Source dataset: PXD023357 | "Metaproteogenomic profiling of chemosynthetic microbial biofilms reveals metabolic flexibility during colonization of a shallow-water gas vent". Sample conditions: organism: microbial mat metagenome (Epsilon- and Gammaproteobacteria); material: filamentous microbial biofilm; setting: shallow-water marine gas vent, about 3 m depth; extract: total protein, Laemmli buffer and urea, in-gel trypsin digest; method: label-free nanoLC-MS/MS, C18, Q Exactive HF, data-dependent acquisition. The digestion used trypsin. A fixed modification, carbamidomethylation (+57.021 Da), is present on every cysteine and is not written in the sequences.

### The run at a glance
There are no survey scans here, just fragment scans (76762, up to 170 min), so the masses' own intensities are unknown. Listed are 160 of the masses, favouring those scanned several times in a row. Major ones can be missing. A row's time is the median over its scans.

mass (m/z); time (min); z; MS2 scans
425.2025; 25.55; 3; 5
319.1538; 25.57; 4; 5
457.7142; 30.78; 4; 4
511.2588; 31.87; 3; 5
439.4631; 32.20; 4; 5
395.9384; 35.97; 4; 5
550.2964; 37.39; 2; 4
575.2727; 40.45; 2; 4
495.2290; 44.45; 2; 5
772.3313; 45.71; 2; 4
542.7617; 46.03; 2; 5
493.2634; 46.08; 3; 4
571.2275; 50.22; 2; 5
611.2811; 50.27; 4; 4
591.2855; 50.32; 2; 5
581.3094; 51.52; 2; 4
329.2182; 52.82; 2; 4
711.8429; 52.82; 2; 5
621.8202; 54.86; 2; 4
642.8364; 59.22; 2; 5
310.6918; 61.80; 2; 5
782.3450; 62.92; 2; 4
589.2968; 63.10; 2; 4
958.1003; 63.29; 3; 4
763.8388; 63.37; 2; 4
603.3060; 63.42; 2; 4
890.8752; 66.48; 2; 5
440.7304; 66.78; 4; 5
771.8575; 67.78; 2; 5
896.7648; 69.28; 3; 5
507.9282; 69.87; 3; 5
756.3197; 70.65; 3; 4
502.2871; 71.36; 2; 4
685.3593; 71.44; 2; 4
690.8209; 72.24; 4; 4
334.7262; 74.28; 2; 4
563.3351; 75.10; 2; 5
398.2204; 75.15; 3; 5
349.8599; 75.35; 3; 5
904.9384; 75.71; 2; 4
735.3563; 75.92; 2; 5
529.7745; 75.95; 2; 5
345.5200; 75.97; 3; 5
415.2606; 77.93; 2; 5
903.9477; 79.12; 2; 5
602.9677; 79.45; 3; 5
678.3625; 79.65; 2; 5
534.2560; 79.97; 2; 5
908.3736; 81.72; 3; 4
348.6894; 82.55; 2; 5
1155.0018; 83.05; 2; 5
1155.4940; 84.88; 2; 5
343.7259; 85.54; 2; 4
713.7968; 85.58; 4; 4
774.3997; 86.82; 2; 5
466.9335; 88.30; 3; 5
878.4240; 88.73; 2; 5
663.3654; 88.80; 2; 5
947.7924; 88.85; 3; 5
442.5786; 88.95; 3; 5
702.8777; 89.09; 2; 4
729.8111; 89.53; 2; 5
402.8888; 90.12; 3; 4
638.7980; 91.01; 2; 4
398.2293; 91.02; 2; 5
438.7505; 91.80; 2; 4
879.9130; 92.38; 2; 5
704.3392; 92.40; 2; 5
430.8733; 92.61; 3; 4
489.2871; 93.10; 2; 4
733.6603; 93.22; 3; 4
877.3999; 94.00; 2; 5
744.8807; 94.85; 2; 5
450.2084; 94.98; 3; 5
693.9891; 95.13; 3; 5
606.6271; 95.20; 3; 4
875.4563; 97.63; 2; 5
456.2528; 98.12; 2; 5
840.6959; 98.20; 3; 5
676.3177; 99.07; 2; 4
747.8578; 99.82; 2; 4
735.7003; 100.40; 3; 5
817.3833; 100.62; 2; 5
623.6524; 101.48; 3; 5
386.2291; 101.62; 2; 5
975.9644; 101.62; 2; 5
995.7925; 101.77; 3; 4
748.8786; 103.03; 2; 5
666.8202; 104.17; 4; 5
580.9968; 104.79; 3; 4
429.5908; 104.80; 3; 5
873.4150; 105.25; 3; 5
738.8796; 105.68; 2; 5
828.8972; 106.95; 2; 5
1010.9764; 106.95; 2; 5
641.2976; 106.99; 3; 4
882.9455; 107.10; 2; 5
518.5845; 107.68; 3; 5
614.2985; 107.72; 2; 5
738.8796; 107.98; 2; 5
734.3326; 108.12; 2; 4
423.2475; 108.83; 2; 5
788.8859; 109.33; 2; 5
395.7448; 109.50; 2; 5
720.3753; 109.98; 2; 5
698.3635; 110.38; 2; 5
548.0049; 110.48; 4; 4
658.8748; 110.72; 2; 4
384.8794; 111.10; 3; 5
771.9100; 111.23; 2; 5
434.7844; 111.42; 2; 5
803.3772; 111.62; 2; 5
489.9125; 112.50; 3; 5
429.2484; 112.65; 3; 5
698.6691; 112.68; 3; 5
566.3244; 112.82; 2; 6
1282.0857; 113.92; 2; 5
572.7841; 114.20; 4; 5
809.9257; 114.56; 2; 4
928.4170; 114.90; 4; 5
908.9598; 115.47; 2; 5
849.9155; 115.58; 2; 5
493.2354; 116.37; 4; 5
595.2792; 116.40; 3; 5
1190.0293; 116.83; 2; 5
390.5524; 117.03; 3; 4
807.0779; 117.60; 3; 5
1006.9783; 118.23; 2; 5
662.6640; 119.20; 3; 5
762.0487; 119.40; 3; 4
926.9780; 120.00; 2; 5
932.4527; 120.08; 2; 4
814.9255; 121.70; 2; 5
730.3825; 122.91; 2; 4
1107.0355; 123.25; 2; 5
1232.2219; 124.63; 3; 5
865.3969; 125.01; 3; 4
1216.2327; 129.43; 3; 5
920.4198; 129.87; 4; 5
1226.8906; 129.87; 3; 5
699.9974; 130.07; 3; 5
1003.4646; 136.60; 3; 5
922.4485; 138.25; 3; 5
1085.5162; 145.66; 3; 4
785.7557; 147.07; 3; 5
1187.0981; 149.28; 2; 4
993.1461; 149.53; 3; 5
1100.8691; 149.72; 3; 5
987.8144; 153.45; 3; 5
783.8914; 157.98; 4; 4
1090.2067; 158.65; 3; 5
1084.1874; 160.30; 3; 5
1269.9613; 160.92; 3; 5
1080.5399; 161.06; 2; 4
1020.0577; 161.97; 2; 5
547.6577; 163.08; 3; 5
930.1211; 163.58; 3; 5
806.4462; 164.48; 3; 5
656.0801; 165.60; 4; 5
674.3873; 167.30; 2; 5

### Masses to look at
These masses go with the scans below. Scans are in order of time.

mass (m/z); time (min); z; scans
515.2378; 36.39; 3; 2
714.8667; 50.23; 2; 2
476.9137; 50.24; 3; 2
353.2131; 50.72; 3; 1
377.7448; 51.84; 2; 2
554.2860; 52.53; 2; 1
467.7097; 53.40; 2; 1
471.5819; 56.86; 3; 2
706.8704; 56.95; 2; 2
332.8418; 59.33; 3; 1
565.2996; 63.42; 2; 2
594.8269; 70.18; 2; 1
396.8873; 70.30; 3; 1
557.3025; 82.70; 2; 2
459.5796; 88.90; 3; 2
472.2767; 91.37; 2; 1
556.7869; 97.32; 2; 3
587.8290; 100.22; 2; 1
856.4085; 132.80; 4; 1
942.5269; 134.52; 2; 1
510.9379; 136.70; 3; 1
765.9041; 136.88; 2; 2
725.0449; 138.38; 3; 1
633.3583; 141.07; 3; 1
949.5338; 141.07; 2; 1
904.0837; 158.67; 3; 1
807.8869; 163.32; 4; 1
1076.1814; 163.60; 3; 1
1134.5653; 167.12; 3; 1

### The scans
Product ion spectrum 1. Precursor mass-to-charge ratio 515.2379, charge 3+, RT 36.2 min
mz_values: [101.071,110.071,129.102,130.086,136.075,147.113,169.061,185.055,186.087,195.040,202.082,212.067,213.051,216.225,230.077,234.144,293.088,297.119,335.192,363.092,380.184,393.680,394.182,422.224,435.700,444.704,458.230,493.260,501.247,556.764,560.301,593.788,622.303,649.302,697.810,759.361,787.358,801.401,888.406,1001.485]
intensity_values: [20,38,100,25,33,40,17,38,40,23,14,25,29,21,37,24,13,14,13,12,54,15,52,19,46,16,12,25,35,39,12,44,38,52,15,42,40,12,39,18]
Fragment matches:
m/z 147.113: y1
m/z 234.144: y2
m/z 335.192: y3
m/z 422.224: y4
m/z 493.260: y5
m/z 622.303: y6
m/z 759.361: y7
m/z 380.184: y7²⁺
m/z 888.406: y8
m/z 444.704: y8²⁺
m/z 1001.485: y9
m/z 501.247: y9²⁺
m/z 593.788: y11²⁺
m/z 230.077: b2
m/z 129.102: y1-H2O
m/z 130.086: y1-NH3
m/z 435.700: y8-H2O²⁺
m/z 556.764: y10-NH3²⁺
m/z 649.302: y12-NH3²⁺
m/z 212.067: b2-H2O
m/z 213.051: b2-NH3
m/z 202.082: a2
m/z 186.087: int QG
m/z 101.071: Q immonium
m/z 110.071: H immonium
Best hit: DNQGQIEHEASTSK - confident

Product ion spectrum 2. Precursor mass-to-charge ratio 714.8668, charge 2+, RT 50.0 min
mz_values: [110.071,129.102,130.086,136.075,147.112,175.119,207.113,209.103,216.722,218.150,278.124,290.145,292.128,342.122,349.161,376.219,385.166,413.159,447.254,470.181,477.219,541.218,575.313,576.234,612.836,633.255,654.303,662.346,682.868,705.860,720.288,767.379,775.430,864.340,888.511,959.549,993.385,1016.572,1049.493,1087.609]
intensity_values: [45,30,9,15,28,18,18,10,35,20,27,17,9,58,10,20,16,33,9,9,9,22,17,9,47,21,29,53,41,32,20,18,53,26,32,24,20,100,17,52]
Fragment matches:
m/z 147.112: y1
m/z 218.150: y2
m/z 376.219: y4
m/z 447.254: y5
m/z 575.313: y7
m/z 662.346: y8
m/z 775.430: y9
m/z 888.511: y10
m/z 959.549: y11
m/z 1016.572: y12
m/z 1087.609: y13
m/z 612.836: y14²⁺
m/z 342.122: b3
m/z 413.159: b4
m/z 470.181: b5
m/z 541.218: b6
m/z 654.303: b7
m/z 767.379: b8
m/z 129.102: y1-H2O
m/z 130.086: y1-NH3
m/z 278.124: b3-CH4SO
m/z 349.161: b4-CH4SO
m/z 477.219: b6-CH4SO
m/z 385.166: a4
m/z 682.868: precursor-CH4SO²⁺
m/z 705.860: precursor-H2O²⁺
m/z 209.103: int HA
m/z 110.071: H immonium
Best hit: M[Oxidation]GHAGAIISGAAGTAK - confident

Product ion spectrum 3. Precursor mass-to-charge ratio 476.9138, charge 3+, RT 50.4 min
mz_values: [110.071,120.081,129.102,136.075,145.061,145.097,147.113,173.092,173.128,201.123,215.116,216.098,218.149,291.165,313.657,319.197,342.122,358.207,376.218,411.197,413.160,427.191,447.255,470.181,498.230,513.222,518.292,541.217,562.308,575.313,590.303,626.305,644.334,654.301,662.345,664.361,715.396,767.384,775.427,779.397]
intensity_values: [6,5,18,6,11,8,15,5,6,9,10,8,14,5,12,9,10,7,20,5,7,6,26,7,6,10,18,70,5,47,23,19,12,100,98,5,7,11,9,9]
The same neutral mass as scan 2, in a different charge state and at about the same time. Recurring here: scan 2's b8, y1, y2, y4, y5, y7, y8 and y9.
Fragment matches:
m/z 147.113: y1
m/z 218.149: y2
m/z 319.197: y3
m/z 376.218: y4
m/z 447.255: y5
m/z 518.292: y6
m/z 575.313: y7
m/z 662.345: y8
m/z 775.427: y9
m/z 342.122: b3
m/z 413.160: b4
m/z 470.181: b5
m/z 541.217: b6
m/z 654.301: b7
m/z 767.384: b8
m/z 129.102: y1-H2O
m/z 201.123: y2-NH3
m/z 358.207: y4-H2O
m/z 644.334: y8-H2O
m/z 590.303: b7-CH4SO
m/z 513.222: a6
m/z 626.305: a7
m/z 145.061: int SG
m/z 145.097: int TA-CO
m/z 173.092: int TA
m/z 216.098: int SGA
m/z 110.071: H immonium
Best hit: M[Oxidation]GHAGAIISGAAGTAK - confident

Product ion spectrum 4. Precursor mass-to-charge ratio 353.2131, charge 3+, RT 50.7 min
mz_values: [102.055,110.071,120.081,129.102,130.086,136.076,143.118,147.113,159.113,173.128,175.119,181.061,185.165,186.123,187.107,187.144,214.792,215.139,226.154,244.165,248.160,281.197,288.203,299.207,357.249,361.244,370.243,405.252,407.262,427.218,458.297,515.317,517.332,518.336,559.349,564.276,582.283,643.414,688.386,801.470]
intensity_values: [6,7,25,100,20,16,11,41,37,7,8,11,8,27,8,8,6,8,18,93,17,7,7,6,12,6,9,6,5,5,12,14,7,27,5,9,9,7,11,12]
Fragment matches:
m/z 147.113: y1
m/z 244.165: y2
m/z 357.249: y3
m/z 458.297: y4
m/z 559.349: y5
m/z 688.386: y6
m/z 801.470: y7
m/z 370.243: b4
m/z 129.102: y1-H2O
m/z 130.086: y1-NH3
m/z 226.154: y2-H2O
m/z 120.081: b3-H2O²⁺
m/z 299.207: int GKI
m/z 102.055: E immonium
Best hit: AGKIETTLPK - confident

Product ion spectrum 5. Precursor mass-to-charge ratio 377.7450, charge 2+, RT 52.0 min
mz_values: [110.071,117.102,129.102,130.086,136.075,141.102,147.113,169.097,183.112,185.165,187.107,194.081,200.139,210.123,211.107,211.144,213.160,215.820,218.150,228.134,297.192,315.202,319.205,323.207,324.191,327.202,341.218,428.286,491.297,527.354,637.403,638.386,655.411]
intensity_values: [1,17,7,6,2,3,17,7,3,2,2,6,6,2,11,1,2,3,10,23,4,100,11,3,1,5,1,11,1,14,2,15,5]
Fragment matches:
m/z 147.113: y1
m/z 218.150: y2
m/z 315.202: y3
m/z 428.286: y4
m/z 527.354: y5
m/z 655.411: y6
m/z 228.134: b2
m/z 327.202: b3
m/z 129.102: y1-H2O
m/z 130.086: y1-NH3
m/z 297.192: y3-H2O
m/z 638.386: y6-NH3
m/z 210.123: b2-H2O
m/z 211.107: b2-NH3
m/z 200.139: a2
m/z 141.102: int PA-CO
m/z 169.097: int PA
m/z 185.165: int VI-CO
m/z 211.144: int IP
m/z 213.160: int VI
m/z 341.218: int QVI
Best hit: VQVIPAK - confident

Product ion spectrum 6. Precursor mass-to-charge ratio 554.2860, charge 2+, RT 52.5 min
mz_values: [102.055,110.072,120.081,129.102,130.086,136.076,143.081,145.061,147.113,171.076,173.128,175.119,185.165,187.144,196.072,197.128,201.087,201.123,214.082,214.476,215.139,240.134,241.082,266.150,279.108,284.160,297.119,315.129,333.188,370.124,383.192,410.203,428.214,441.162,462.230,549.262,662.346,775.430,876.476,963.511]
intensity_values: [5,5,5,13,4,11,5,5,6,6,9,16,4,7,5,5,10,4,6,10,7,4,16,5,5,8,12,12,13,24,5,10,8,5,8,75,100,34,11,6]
Fragment matches:
m/z 175.119: y1
m/z 333.188: y3
m/z 462.230: y4
m/z 549.262: y5
m/z 662.346: y6
m/z 775.430: y7
m/z 876.476: y8
m/z 963.511: y9
m/z 145.061: b2
m/z 214.082: b3-H2O
m/z 315.129: b4-H2O
m/z 428.214: b5-H2O
m/z 173.128: int IS-CO
m/z 187.144: int TL-CO
m/z 197.128: int TL-H2O
m/z 201.123: int IS
m/z 215.139: int TL
m/z 102.055: E immonium
Best hit: GSSTLISESAR - confident

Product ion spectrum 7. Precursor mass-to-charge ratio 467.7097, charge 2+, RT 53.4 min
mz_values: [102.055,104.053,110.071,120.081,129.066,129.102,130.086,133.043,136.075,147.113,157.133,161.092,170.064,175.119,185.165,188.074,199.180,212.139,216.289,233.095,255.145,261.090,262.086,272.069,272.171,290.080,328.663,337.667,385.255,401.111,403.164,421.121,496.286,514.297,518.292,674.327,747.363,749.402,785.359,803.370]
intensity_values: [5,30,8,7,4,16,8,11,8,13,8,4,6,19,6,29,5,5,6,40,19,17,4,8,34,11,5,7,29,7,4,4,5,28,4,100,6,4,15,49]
Fragment matches:
m/z 175.119: y1
m/z 272.171: y2
m/z 385.255: y3
m/z 514.297: y4
m/z 674.327: y5
m/z 337.667: y5²⁺
m/z 803.370: y6
m/z 261.090: b2
m/z 421.121: b3
m/z 255.145: y2-NH3
m/z 496.286: y4-H2O
m/z 328.663: y5-H2O²⁺
m/z 785.359: y6-H2O
m/z 233.095: a2
m/z 262.086: int EC-CO
m/z 272.069: int EC-H2O
m/z 290.080: int EC
m/z 403.164: int CEI
m/z 102.055: E immonium
m/z 104.053: M immonium
m/z 133.043: C(cam) immonium
Best hit: MECEIPR - possible / MECELPR - possible
I/L variants: identical fragment masses.

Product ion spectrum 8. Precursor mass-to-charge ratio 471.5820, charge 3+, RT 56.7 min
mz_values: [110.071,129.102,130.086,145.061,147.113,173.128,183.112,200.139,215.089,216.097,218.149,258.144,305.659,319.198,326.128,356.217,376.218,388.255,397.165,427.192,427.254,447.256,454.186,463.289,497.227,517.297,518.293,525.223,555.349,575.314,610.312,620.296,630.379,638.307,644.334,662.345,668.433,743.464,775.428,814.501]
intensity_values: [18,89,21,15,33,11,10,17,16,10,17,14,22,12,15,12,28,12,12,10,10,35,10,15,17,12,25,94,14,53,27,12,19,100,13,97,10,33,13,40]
Relative to scan 2, the neutral mass is about 15.99 Da lighter. Recurring here: scan 2's y1, y2, y4, y5, y7, y8 and y9. Shifted by that mass: scan 2's b3 to 326.128, b4 to 397.165, b5 to 454.186, b6 to 525.223, b7 to 638.307.
Fragment matches:
m/z 147.113: y1
m/z 218.149: y2
m/z 319.198: y3
m/z 376.218: y4
m/z 447.256: y5
m/z 518.293: y6
m/z 575.314: y7
m/z 662.345: y8
m/z 775.428: y9
m/z 326.128: b3
m/z 397.165: b4
m/z 454.186: b5
m/z 525.223: b6
m/z 638.307: b7
m/z 129.102: y1-H2O
m/z 130.086: y1-NH3
m/z 200.139: y2-H2O
m/z 644.334: y8-H2O
m/z 620.296: b7-H2O
m/z 497.227: a6
m/z 610.312: a7
m/z 145.061: int SG
m/z 216.097: int SGA
m/z 258.144: int ISG
m/z 110.071: H immonium
Best hit: MGHAGAIISGAAGTAK - confident

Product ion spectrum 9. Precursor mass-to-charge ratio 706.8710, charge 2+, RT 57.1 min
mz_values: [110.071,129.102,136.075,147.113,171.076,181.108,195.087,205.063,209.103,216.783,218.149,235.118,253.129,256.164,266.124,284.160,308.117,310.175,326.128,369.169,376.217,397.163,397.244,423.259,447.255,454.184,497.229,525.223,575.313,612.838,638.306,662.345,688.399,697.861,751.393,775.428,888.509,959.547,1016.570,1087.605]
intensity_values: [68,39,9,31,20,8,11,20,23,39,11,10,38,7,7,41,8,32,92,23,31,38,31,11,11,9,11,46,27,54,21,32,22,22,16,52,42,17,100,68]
The same neutral mass as scan 8, at another charge and at about the same time. Recurring here: that scan's b7, y1, y2, y4, y5, y7, y8 and y9.
Fragment matches:
m/z 147.113: y1
m/z 218.149: y2
m/z 376.217: y4
m/z 447.255: y5
m/z 575.313: y7
m/z 662.345: y8
m/z 775.428: y9
m/z 888.509: y10
m/z 959.547: y11
m/z 1016.570: y12
m/z 1087.605: y13
m/z 612.838: y14²⁺
m/z 326.128: b3
m/z 397.163: b4
m/z 454.184: b5
m/z 525.223: b6
m/z 638.306: b7
m/z 751.393: b8
m/z 129.102: y1-H2O
m/z 308.117: b3-H2O
m/z 369.169: a4
m/z 497.229: a6
m/z 697.861: precursor-H2O²⁺
m/z 181.108: int HA-CO
m/z 195.087: int GH
m/z 209.103: int HA
m/z 266.124: int GHA
m/z 110.071: H immonium
Best hit: MGHAGAIISGAAGTAK - confident

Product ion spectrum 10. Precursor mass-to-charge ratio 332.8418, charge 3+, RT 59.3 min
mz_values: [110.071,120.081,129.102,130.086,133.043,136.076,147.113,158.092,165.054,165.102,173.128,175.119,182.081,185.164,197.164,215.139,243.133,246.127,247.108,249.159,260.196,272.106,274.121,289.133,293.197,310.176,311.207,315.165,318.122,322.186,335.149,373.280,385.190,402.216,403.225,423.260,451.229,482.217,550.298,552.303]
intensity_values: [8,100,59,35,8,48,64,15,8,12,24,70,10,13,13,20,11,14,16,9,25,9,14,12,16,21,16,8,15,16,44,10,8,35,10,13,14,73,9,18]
Fragment matches:
m/z 175.119: y1
m/z 335.149: y2
m/z 482.217: y3
m/z 289.133: b2
m/z 402.216: b3
m/z 158.092: y1-NH3
m/z 318.122: y2-NH3
m/z 272.106: b2-NH3
m/z 385.190: b3-NH3
m/z 246.127: int CI-CO
m/z 274.121: int CI
m/z 120.081: F immonium
m/z 133.043: C(cam) immonium
Best hit: KCIIFCR - confident

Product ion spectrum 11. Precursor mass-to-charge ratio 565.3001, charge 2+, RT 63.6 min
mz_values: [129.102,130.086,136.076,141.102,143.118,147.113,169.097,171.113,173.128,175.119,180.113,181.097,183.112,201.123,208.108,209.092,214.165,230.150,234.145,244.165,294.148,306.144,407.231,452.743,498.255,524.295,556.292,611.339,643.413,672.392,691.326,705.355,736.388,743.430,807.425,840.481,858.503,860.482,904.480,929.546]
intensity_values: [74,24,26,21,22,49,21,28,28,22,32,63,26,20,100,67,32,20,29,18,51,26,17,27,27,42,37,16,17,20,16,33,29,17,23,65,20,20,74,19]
Fragment matches:
m/z 147.113: y1
m/z 294.148: y2
m/z 407.231: y3
m/z 736.388: y6
m/z 807.425: y7
m/z 904.480: y8
m/z 452.743: y8²⁺
m/z 129.102: y1-H2O
m/z 130.086: y1-NH3
m/z 230.150: y2-CH4SO
m/z 672.392: y6-CH4SO
m/z 743.430: y7-CH4SO
m/z 840.481: y8-CH4SO
m/z 208.108: b2-H2O
m/z 209.092: b2-NH3
m/z 306.144: b3-NH3
m/z 705.355: b7-H2O
m/z 556.292: precursor-H2O²⁺
m/z 141.102: int PA-CO
m/z 169.097: int PA
m/z 498.255: int PASEL
m/z 611.339: int PASELI
Best hit: QPPASELIM[Oxidation]K - confident

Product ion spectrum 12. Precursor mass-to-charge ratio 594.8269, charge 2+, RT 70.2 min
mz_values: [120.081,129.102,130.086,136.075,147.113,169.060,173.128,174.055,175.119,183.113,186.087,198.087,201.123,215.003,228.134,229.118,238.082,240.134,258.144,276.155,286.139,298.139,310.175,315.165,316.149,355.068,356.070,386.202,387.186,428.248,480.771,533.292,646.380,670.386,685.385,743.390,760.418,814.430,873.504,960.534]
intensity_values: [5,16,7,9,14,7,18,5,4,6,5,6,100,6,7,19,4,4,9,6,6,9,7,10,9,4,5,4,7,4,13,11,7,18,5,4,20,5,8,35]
Fragment matches:
m/z 147.113: y1
m/z 276.155: y2
m/z 533.292: y4
m/z 646.380: y5
m/z 760.418: y6
m/z 873.504: y7
m/z 960.534: y8
m/z 480.771: y8²⁺
m/z 229.118: b2
m/z 316.149: b3
m/z 129.102: y1-H2O
m/z 130.086: y1-NH3
m/z 258.144: y2-H2O
m/z 387.186: y3-H2O
m/z 743.390: y6-NH3
m/z 428.248: y7-H2O²⁺
m/z 298.139: b3-H2O
m/z 201.123: a2
m/z 228.134: int LN
m/z 315.165: int SLN
Best hit: DISLNIKEEK - confident

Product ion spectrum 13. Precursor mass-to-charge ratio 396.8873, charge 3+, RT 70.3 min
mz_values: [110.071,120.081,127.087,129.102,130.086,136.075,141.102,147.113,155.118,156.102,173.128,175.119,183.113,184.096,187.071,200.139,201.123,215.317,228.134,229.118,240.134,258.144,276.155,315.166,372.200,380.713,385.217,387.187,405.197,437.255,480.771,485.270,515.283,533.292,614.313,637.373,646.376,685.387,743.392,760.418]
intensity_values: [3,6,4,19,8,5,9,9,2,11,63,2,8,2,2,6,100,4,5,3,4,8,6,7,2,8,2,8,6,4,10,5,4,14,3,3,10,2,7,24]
The same neutral mass as scan 12, at another charge and at about the same time. Recurring here: scan 12's b2, y1, y2, y4, y5, y6 and y8²⁺.
Fragment matches:
m/z 147.113: y1
m/z 276.155: y2
m/z 405.197: y3
m/z 533.292: y4
m/z 646.376: y5
m/z 760.418: y6
m/z 380.713: y6²⁺
m/z 437.255: y7²⁺
m/z 480.771: y8²⁺
m/z 229.118: b2
m/z 129.102: y1-H2O
m/z 130.086: y1-NH3
m/z 258.144: y2-H2O
m/z 387.187: y3-H2O
m/z 515.283: y4-H2O
m/z 743.392: y6-NH3
m/z 372.200: y6-NH3²⁺
m/z 201.123: a2
m/z 200.139: int LN-CO
m/z 228.134: int LN
m/z 315.166: int SLN
m/z 485.270: int NIKE
Best hit: DISLNIKEEK - confident

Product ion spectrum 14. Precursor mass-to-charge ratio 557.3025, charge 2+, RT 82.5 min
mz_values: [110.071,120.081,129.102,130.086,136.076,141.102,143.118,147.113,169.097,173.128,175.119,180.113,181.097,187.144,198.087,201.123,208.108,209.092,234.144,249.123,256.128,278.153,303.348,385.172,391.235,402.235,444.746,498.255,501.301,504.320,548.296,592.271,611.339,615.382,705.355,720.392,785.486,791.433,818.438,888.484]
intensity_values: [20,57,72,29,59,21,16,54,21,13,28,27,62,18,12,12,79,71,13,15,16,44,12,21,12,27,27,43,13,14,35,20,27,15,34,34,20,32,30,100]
Compared with scan 11, this peptide measures about 16.00 Da lighter. The peaks in common include scan 11's y1. Shifted by that mass: scan 11's y2 to 278.153, y3 to 391.235, y6 to 720.392, y7 to 791.433, y8 to 888.484.
Fragment matches:
m/z 147.113: y1
m/z 278.153: y2
m/z 391.235: y3
m/z 504.320: y4
m/z 720.392: y6
m/z 791.433: y7
m/z 888.484: y8
m/z 444.746: y8²⁺
m/z 129.102: y1-H2O
m/z 130.086: y1-NH3
m/z 208.108: b2-H2O
m/z 209.092: b2-NH3
m/z 592.271: b6-H2O
m/z 705.355: b7-H2O
m/z 818.438: b8-H2O
m/z 548.296: precursor-H2O²⁺
m/z 141.102: int PA-CO
m/z 169.097: int PA
m/z 256.128: int PAS
m/z 385.172: int PASE
m/z 498.255: int PASEL
m/z 611.339: int PASELI
Best hit: QPPASELIMK - confident

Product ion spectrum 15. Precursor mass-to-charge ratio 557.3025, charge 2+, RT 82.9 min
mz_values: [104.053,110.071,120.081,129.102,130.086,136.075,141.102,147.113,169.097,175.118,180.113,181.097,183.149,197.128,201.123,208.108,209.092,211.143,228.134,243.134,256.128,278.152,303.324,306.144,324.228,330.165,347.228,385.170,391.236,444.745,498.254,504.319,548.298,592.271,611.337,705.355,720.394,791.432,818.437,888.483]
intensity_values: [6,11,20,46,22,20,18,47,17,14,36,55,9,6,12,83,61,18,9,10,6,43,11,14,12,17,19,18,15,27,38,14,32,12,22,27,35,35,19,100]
Same precursor as scan 14 and at about the same time. The peaks in common include that scan's y1, y2, y3, y4, y6, y7, y8 and y8²⁺.
Fragment matches:
m/z 147.113: y1
m/z 278.152: y2
m/z 391.236: y3
m/z 504.319: y4
m/z 720.394: y6
m/z 791.432: y7
m/z 888.483: y8
m/z 444.745: y8²⁺
m/z 129.102: y1-H2O
m/z 130.086: y1-NH3
m/z 208.108: b2-H2O
m/z 209.092: b2-NH3
m/z 306.144: b3-NH3
m/z 592.271: b6-H2O
m/z 705.355: b7-H2O
m/z 818.437: b8-H2O
m/z 548.298: precursor-H2O²⁺
m/z 141.102: int PA-CO
m/z 169.097: int PA
m/z 243.134: int EL
m/z 256.128: int PAS
m/z 330.165: int SEL
m/z 385.170: int PASE
m/z 498.254: int PASEL
m/z 611.337: int PASELI
m/z 104.053: M immonium
Best hit: QPPASELIMK - confident

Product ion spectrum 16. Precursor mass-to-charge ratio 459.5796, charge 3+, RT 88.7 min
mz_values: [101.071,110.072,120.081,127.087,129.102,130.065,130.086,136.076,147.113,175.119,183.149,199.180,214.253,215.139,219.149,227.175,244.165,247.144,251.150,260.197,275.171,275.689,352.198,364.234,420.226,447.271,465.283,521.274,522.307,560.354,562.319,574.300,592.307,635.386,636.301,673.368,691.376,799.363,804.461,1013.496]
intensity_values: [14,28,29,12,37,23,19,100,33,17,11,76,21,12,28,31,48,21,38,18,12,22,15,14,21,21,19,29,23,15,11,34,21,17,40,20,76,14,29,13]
Fragment matches:
m/z 147.113: y1
m/z 260.197: y2
m/z 420.226: y3
m/z 521.274: y4
m/z 636.301: y5
m/z 799.363: y6
m/z 1013.496: y8
m/z 227.175: b2
m/z 364.234: b3
m/z 465.283: b4
m/z 129.102: y1-H2O
m/z 130.086: y1-NH3
m/z 447.271: b4-H2O
m/z 560.354: b5-H2O
m/z 199.180: a2
m/z 215.139: int TL
m/z 251.150: int LH
m/z 352.198: int LHT
m/z 110.072: H immonium
m/z 136.076: Y immonium
Best hit: ILHTLYDTCLK - confident

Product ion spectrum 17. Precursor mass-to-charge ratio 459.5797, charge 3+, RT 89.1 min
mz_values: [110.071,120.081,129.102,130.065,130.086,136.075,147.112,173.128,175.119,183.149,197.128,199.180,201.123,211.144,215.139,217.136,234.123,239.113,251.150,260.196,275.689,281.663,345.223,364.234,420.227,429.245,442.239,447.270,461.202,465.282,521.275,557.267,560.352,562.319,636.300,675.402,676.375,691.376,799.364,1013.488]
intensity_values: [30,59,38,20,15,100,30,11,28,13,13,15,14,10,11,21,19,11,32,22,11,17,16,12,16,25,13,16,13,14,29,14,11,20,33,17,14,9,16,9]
Same precursor as scan 16 and at about the same time. The peaks in common include scan 16's b4, y1, y2, y3, y4, y5, y6 and y8.
Fragment matches:
m/z 147.112: y1
m/z 260.196: y2
m/z 420.227: y3
m/z 521.275: y4
m/z 636.300: y5
m/z 799.364: y6
m/z 1013.488: y8
m/z 364.234: b3
m/z 465.282: b4
m/z 129.102: y1-H2O
m/z 130.086: y1-NH3
m/z 447.270: b4-H2O
m/z 560.352: b5-H2O
m/z 199.180: a2
m/z 197.128: int TL-H2O
m/z 215.139: int TL
m/z 239.113: int HT
m/z 251.150: int LH
m/z 110.071: H immonium
m/z 136.075: Y immonium
Best hit: ILHTLYDTCLK - probable

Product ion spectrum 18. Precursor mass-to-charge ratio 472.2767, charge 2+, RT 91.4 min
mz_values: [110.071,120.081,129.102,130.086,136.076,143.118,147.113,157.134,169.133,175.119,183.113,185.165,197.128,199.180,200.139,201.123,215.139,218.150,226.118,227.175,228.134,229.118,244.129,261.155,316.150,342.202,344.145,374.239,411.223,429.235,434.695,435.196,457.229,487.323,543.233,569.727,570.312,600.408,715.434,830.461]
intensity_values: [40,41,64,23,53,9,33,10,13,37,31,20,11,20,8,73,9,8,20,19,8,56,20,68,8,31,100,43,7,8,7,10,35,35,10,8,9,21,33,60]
Fragment matches:
m/z 147.113: y1
m/z 261.155: y2
m/z 374.239: y3
m/z 487.323: y4
m/z 600.408: y5
m/z 715.434: y6
m/z 830.461: y7
m/z 229.118: b2
m/z 344.145: b3
m/z 457.229: b4
m/z 570.312: b5
m/z 129.102: y1-H2O
m/z 130.086: y1-NH3
m/z 244.129: y2-NH3
m/z 201.123: a2
m/z 316.150: a3
m/z 429.235: a4
m/z 199.180: int LL-CO
m/z 200.139: int IN-CO
m/z 227.175: int LL
m/z 228.134: int IN
m/z 342.202: int N[Deamidated]LL
Best hit: IDN[Deamidated]LLINK - likely / IDDILLNK - unlikely
More than one sequence is compatible with the scan.

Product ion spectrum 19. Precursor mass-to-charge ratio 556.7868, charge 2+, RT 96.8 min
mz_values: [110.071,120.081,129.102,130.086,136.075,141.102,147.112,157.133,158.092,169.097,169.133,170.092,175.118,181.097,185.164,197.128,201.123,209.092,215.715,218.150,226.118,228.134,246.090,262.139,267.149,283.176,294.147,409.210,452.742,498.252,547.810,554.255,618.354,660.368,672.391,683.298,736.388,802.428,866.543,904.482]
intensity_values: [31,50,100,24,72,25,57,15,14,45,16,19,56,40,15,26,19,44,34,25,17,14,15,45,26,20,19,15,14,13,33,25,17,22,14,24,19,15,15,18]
Against scan 11, this peptide measures about 17.03 Da lighter. Recurring here: that scan's y1, y2, y6, y8 and y8²⁺.
Fragment matches:
m/z 147.112: y1
m/z 294.147: y2
m/z 736.388: y6
m/z 904.482: y8
m/z 452.742: y8²⁺
m/z 209.092: b2
m/z 129.102: y1-H2O
m/z 130.086: y1-NH3
m/z 672.391: y6-CH4SO
m/z 181.097: a2
m/z 498.252: int PASEL
Best hit: [Gln->pyro-Glu]-QPPASELIM[Oxidation]K - probable

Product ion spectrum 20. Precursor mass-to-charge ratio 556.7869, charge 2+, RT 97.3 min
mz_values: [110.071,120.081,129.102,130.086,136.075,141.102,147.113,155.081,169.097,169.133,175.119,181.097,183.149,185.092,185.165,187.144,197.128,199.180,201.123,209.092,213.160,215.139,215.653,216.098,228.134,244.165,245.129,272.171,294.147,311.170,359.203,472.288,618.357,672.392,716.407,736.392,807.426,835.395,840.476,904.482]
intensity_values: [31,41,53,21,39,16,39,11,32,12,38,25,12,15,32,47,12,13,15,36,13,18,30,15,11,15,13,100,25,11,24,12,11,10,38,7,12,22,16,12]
Same precursor as scan 19. The peaks in common include scan 19's b2, y1, y2, y6 and y8.
Fragment matches:
m/z 147.113: y1
m/z 294.147: y2
m/z 736.392: y6
m/z 807.426: y7
m/z 904.482: y8
m/z 209.092: b2
m/z 129.102: y1-H2O
m/z 130.086: y1-NH3
m/z 672.392: y6-CH4SO
m/z 181.097: a2
Best hit: [Gln->pyro-Glu]-QPPASELIM[Oxidation]K - confident

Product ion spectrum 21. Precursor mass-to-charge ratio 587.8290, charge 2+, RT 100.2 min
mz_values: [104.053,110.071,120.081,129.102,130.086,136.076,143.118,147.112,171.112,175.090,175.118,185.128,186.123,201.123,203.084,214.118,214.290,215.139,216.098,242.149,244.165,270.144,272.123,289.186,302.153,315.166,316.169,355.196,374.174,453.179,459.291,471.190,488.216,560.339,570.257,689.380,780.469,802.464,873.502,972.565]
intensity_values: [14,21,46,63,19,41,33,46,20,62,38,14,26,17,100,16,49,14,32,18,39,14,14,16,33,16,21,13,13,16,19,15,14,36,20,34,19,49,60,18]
Fragment matches:
m/z 147.112: y1
m/z 289.186: y3
m/z 459.291: y5
m/z 560.339: y6
m/z 689.380: y7
m/z 802.464: y8
m/z 873.502: y9
m/z 972.565: y10
m/z 203.084: b2
m/z 302.153: b3
m/z 129.102: y1-H2O
m/z 130.086: y1-NH3
m/z 201.123: y2-NH3
m/z 175.090: a2
m/z 143.118: int AV-CO
m/z 171.112: int AV
m/z 185.128: int AL
m/z 242.149: int AVA
m/z 104.053: M immonium
Best hit: MAVALETGLAAK - confident

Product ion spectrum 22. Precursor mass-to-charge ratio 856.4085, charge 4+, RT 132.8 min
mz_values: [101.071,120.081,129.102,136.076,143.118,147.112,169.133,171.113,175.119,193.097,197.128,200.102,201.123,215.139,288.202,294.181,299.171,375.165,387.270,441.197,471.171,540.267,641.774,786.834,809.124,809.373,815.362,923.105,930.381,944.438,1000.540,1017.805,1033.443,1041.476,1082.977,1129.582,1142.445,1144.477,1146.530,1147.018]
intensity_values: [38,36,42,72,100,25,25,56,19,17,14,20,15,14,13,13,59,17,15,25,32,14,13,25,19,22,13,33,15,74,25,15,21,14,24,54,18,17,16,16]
Fragment matches:
m/z 147.112: y1
m/z 294.181: y2
m/z 815.362: y7
m/z 930.381: y8
m/z 1144.477: y10
m/z 786.834: y14²⁺
m/z 1146.530: y20²⁺
m/z 944.438: y25³⁺
m/z 1017.805: y27³⁺
m/z 1041.476: y28³⁺
m/z 171.113: b2
m/z 299.171: b3
m/z 129.102: y1-H2O
m/z 143.118: a2
m/z 169.133: int PV-CO
m/z 197.128: int PV
m/z 200.102: int QA
m/z 201.123: int VT
m/z 215.139: int TL
m/z 441.197: int PVED
m/z 540.267: int PVEDV
m/z 101.071: Q immonium
m/z 120.081: F immonium
m/z 136.076: Y immonium
Best hit: GIQAGYPVEDVKVTLYDGSFHDVDSSEM[Oxidation]AFK isolated at M+2 - probable

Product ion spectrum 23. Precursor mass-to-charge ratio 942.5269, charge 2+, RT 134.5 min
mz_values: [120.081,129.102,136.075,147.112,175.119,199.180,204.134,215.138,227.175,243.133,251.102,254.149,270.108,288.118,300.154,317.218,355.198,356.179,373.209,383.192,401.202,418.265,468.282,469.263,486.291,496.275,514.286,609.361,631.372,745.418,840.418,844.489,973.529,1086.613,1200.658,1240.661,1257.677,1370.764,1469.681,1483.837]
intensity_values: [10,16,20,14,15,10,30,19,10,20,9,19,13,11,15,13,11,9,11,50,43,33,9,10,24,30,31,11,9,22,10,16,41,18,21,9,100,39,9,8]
Fragment matches:
m/z 147.112: y1
m/z 204.134: y2
m/z 317.218: y3
m/z 418.265: y4
m/z 631.372: y6
m/z 745.418: y7
m/z 844.489: y8
m/z 973.529: y9
m/z 1086.613: y10
m/z 1200.658: y11
m/z 1257.677: y12
m/z 1370.764: y13
m/z 1483.837: y14
m/z 243.133: b2
m/z 300.154: b3
m/z 401.202: b4
m/z 514.286: b5
m/z 129.102: y1-H2O
m/z 1240.661: y12-NH3
m/z 383.192: b4-H2O
m/z 496.275: b5-H2O
m/z 609.361: b6-H2O
m/z 215.138: a2
m/z 373.209: a4
m/z 486.291: a5
m/z 199.180: int LI-CO
m/z 227.175: int LI
m/z 270.108: int EGT-H2O
m/z 288.118: int EGT
Best hit: IEGTLIGNIEVNNVTIGK - likely / IEGTLLGNIEVNNVTIGK - unlikely
I/L variants: identical fragment masses.

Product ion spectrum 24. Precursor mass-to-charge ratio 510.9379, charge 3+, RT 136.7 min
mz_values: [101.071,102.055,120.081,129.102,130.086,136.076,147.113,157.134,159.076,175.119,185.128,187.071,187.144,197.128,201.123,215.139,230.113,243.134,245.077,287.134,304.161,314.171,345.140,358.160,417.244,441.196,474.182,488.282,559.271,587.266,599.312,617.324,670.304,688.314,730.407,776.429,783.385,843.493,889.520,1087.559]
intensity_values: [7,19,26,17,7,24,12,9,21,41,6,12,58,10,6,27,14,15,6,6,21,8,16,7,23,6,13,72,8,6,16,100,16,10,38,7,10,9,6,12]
Fragment matches:
m/z 175.119: y1
m/z 304.161: y2
m/z 417.244: y3
m/z 488.282: y4
m/z 617.324: y5
m/z 730.407: y6
m/z 843.493: y7
m/z 1087.559: y9
m/z 215.139: b2
m/z 559.271: b5
m/z 688.314: b6
m/z 287.134: y2-NH3
m/z 599.312: y5-H2O
m/z 197.128: b2-H2O
m/z 670.304: b6-H2O
m/z 783.385: b7-H2O
m/z 187.144: a2
m/z 157.134: int AI-CO
m/z 185.128: int AI
m/z 230.113: int TQ
m/z 243.134: int EL
m/z 245.077: int DE
m/z 314.171: int LEA
m/z 345.140: int TQD
m/z 358.160: int DEL
m/z 474.182: int TQDE
m/z 101.071: Q immonium
m/z 102.055: E immonium
Best hit: TITQDELLEAIER - confident

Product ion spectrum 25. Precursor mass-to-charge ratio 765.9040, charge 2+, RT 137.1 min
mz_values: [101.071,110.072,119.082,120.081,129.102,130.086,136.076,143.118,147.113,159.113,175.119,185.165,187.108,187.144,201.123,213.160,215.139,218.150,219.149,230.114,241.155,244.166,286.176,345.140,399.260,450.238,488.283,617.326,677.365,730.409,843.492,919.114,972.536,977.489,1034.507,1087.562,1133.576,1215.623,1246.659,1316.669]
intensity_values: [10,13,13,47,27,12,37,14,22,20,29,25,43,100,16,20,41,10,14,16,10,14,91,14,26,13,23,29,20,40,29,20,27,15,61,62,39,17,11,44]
Same neutral mass as scan 24, in a different charge state and at about the same time. The peaks in common include that scan's b2, y1, y4, y5, y6, y7 and y9.
Fragment matches:
m/z 175.119: y1
m/z 488.283: y4
m/z 617.326: y5
m/z 730.409: y6
m/z 843.492: y7
m/z 972.536: y8
m/z 1087.562: y9
m/z 1215.623: y10
m/z 1316.669: y11
m/z 215.139: b2
m/z 187.144: a2
m/z 345.140: int TQD
m/z 101.071: Q immonium
Best hit: TITQDELLEAIER - confident
Probable co-eluting peptide: SVVIVGGGWGGLTMAK, charge 2, m/z 766.42; its peaks: y1 147.113, b2 187.108, y2 218.150, b3 286.176, b4 399.260, y4 450.238, y7 677.365, y10 977.489, y11 1034.507, y12 1133.576, y13 1246.659

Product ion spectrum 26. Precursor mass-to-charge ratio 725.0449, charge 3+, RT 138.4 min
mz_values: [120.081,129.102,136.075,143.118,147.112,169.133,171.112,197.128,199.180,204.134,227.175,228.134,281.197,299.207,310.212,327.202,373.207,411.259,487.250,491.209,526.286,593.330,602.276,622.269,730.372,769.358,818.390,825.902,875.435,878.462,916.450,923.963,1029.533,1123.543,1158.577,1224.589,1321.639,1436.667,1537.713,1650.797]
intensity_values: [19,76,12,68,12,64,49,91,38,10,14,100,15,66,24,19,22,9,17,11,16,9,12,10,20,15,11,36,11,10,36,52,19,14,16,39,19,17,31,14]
Fragment matches:
m/z 147.112: y1
m/z 373.207: y3
m/z 487.250: y4
m/z 602.276: y5
m/z 730.372: y6
m/z 916.450: y7
m/z 1029.533: y8
m/z 1158.577: y9
m/z 1321.639: y10
m/z 1436.667: y11
m/z 1537.713: y12
m/z 769.358: y12²⁺
m/z 1650.797: y13
m/z 825.902: y13²⁺
m/z 875.435: y14²⁺
m/z 923.963: y15²⁺
m/z 171.112: b2
m/z 228.134: b3
m/z 327.202: b4
m/z 129.102: y1-H2O
m/z 143.118: a2
m/z 299.207: a4
m/z 169.133: int VP-CO
m/z 197.128: int VP
m/z 310.212: int PVI
m/z 411.259: int PVIT
m/z 526.286: int PVITD
m/z 136.075: Y immonium
Best hit: GIGVPVITDYEIWKN[Deamidated]NPEK - likely / GIGVPVITDYELWKN[Deamidated]NPEK - unlikely
I/L variants: identical fragment masses.

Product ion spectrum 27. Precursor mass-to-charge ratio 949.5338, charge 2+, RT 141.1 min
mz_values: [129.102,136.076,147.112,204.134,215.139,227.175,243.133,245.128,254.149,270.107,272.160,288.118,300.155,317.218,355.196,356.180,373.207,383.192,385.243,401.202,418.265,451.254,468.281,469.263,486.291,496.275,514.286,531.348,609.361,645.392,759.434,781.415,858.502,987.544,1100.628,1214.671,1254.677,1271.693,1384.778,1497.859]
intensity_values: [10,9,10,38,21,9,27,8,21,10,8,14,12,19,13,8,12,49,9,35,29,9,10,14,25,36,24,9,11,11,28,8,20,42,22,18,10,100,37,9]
Fragment matches: no ion series assigned
Best hit: not identified

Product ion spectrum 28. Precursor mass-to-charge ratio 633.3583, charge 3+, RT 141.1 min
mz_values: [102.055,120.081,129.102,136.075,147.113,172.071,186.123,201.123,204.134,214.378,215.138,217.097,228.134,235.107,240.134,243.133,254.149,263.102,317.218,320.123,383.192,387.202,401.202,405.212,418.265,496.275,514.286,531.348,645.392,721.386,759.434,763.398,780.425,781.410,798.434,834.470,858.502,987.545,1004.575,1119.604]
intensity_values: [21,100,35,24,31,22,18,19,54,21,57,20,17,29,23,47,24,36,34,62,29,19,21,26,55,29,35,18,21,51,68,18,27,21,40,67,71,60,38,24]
Fragment matches: no ion series assigned
Best hit: none found

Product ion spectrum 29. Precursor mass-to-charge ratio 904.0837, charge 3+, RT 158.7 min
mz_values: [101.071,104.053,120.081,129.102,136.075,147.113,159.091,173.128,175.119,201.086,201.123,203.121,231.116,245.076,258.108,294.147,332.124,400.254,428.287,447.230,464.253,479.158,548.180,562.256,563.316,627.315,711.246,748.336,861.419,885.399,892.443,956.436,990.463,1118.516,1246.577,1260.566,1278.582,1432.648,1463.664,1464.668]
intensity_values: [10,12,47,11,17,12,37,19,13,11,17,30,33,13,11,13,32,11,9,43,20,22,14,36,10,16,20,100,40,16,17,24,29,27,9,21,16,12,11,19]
Fragment matches: no ion series assigned
Best hit: not identified

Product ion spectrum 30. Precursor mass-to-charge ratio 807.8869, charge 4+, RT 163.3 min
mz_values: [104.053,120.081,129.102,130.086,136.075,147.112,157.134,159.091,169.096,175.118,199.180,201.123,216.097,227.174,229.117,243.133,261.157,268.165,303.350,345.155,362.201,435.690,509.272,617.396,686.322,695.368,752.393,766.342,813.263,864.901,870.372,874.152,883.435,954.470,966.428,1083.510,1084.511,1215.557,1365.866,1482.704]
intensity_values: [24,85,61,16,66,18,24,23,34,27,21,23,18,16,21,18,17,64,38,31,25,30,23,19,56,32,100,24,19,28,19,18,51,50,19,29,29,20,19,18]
Fragment matches:
m/z 147.112: y1
m/z 261.157: y2
m/z 362.201: y3
m/z 509.272: y4
m/z 695.368: y6
m/z 752.393: y7
m/z 883.435: y8
m/z 954.470: y9
m/z 1083.510: y10
m/z 870.372: b7
m/z 435.690: b7²⁺
m/z 766.342: b13²⁺
m/z 129.102: y1-H2O
m/z 130.086: y1-NH3
m/z 966.428: b8-NH3
m/z 864.901: b15-NH3²⁺
m/z 169.096: int PA
m/z 216.097: int TN
m/z 243.133: int LE
m/z 268.165: int PAV
m/z 104.053: M immonium
m/z 120.081: F immonium
m/z 1084.511: y10 13C
Best hit: QTNHLEM[Oxidation]IASENFTIPAVMEAMGSVFTNK isolated at M+2 - likely / QTNH[Oxidation]LEMIASENFTIPAVMEAMGSVFTNK isolated at M+2 - unlikely
These differ only in where the modification sits.

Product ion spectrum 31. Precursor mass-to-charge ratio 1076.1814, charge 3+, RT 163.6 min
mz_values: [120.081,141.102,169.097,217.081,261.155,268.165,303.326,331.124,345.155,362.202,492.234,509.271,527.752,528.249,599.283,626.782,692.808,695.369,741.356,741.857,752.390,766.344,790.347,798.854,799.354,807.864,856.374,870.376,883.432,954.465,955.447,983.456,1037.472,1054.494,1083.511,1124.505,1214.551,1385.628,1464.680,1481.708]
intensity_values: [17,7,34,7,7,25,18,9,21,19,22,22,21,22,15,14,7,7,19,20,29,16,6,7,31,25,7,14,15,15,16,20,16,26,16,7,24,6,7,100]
Fragment matches:
m/z 261.155: y2
m/z 362.202: y3
m/z 509.271: y4
m/z 695.369: y6
m/z 752.390: y7
m/z 883.432: y8
m/z 954.465: y9
m/z 1083.511: y10
m/z 1214.551: y11
m/z 1481.708: y14
m/z 741.356: y14²⁺
m/z 870.376: b7
m/z 983.456: b8
m/z 492.234: b8²⁺
m/z 1054.494: b9
m/z 527.752: b9²⁺
m/z 692.808: b12²⁺
m/z 766.344: b13²⁺
m/z 1464.680: y14-NH3
m/z 1037.472: b9-NH3
m/z 1124.505: b10-NH3
m/z 626.782: b11-H2O²⁺
m/z 807.864: b14-H2O²⁺
m/z 141.102: int PA-CO
m/z 169.097: int PA
m/z 217.081: int SE
m/z 268.165: int PAV
m/z 331.124: int SEN
m/z 528.249: int PAVME
m/z 599.283: int PAVMEA
m/z 120.081: F immonium
m/z 741.857: y14²⁺ 13C
Best hit: QTNHLEM[Oxidation]IASENFTIPAVMEAMGSVFTNK - confident

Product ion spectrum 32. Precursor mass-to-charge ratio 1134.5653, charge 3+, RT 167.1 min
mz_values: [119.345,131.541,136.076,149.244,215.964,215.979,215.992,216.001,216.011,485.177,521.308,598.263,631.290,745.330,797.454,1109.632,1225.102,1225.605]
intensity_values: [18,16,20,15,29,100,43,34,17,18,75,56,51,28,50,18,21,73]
Fragment matches: no ion series assigned
Best hit: unidentified

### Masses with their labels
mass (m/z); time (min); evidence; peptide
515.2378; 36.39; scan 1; DNQGQIEHEASTSK
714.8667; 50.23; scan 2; M[Oxidation]GHAGAIISGAAGTAK
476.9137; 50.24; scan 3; M[Oxidation]GHAGAIISGAAGTAK
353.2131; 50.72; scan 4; AGKIETTLPK
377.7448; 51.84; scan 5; VQVIPAK
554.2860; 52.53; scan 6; GSSTLISESAR
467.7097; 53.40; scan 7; MECEIPR (I or L uncertain)
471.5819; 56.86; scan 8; MGHAGAIISGAAGTAK
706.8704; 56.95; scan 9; MGHAGAIISGAAGTAK
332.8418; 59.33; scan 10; KCIIFCR
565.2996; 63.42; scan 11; QPPASELIM[Oxidation]K
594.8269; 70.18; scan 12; DISLNIKEEK
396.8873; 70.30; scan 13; DISLNIKEEK
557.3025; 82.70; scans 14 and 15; QPPASELIMK
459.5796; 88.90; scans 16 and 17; ILHTLYDTCLK
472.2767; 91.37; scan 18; IDN[Deamidated]LLINK (uncertain)
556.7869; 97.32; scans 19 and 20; [Gln->pyro-Glu]-QPPASELIM[Oxidation]K
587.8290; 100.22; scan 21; MAVALETGLAAK
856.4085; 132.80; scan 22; GIQAGYPVEDVKVTLYDGSFHDVDSSEM[Oxidation]AFK isolated at M+2
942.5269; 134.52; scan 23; IEGTLIGNIEVNNVTIGK (I or L uncertain)
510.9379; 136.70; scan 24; TITQDELLEAIER
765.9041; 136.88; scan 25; TITQDELLEAIER
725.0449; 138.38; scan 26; GIGVPVITDYEIWKN[Deamidated]NPEK (I or L uncertain)
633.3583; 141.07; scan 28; unknown
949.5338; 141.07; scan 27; unknown
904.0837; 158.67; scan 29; unknown
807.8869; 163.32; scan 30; QTNHLEM[Oxidation]IASENFTIPAVMEAMGSVFTNK isolated at M+2 (site uncertain)
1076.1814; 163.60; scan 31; QTNHLEM[Oxidation]IASENFTIPAVMEAMGSVFTNK
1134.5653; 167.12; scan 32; unknown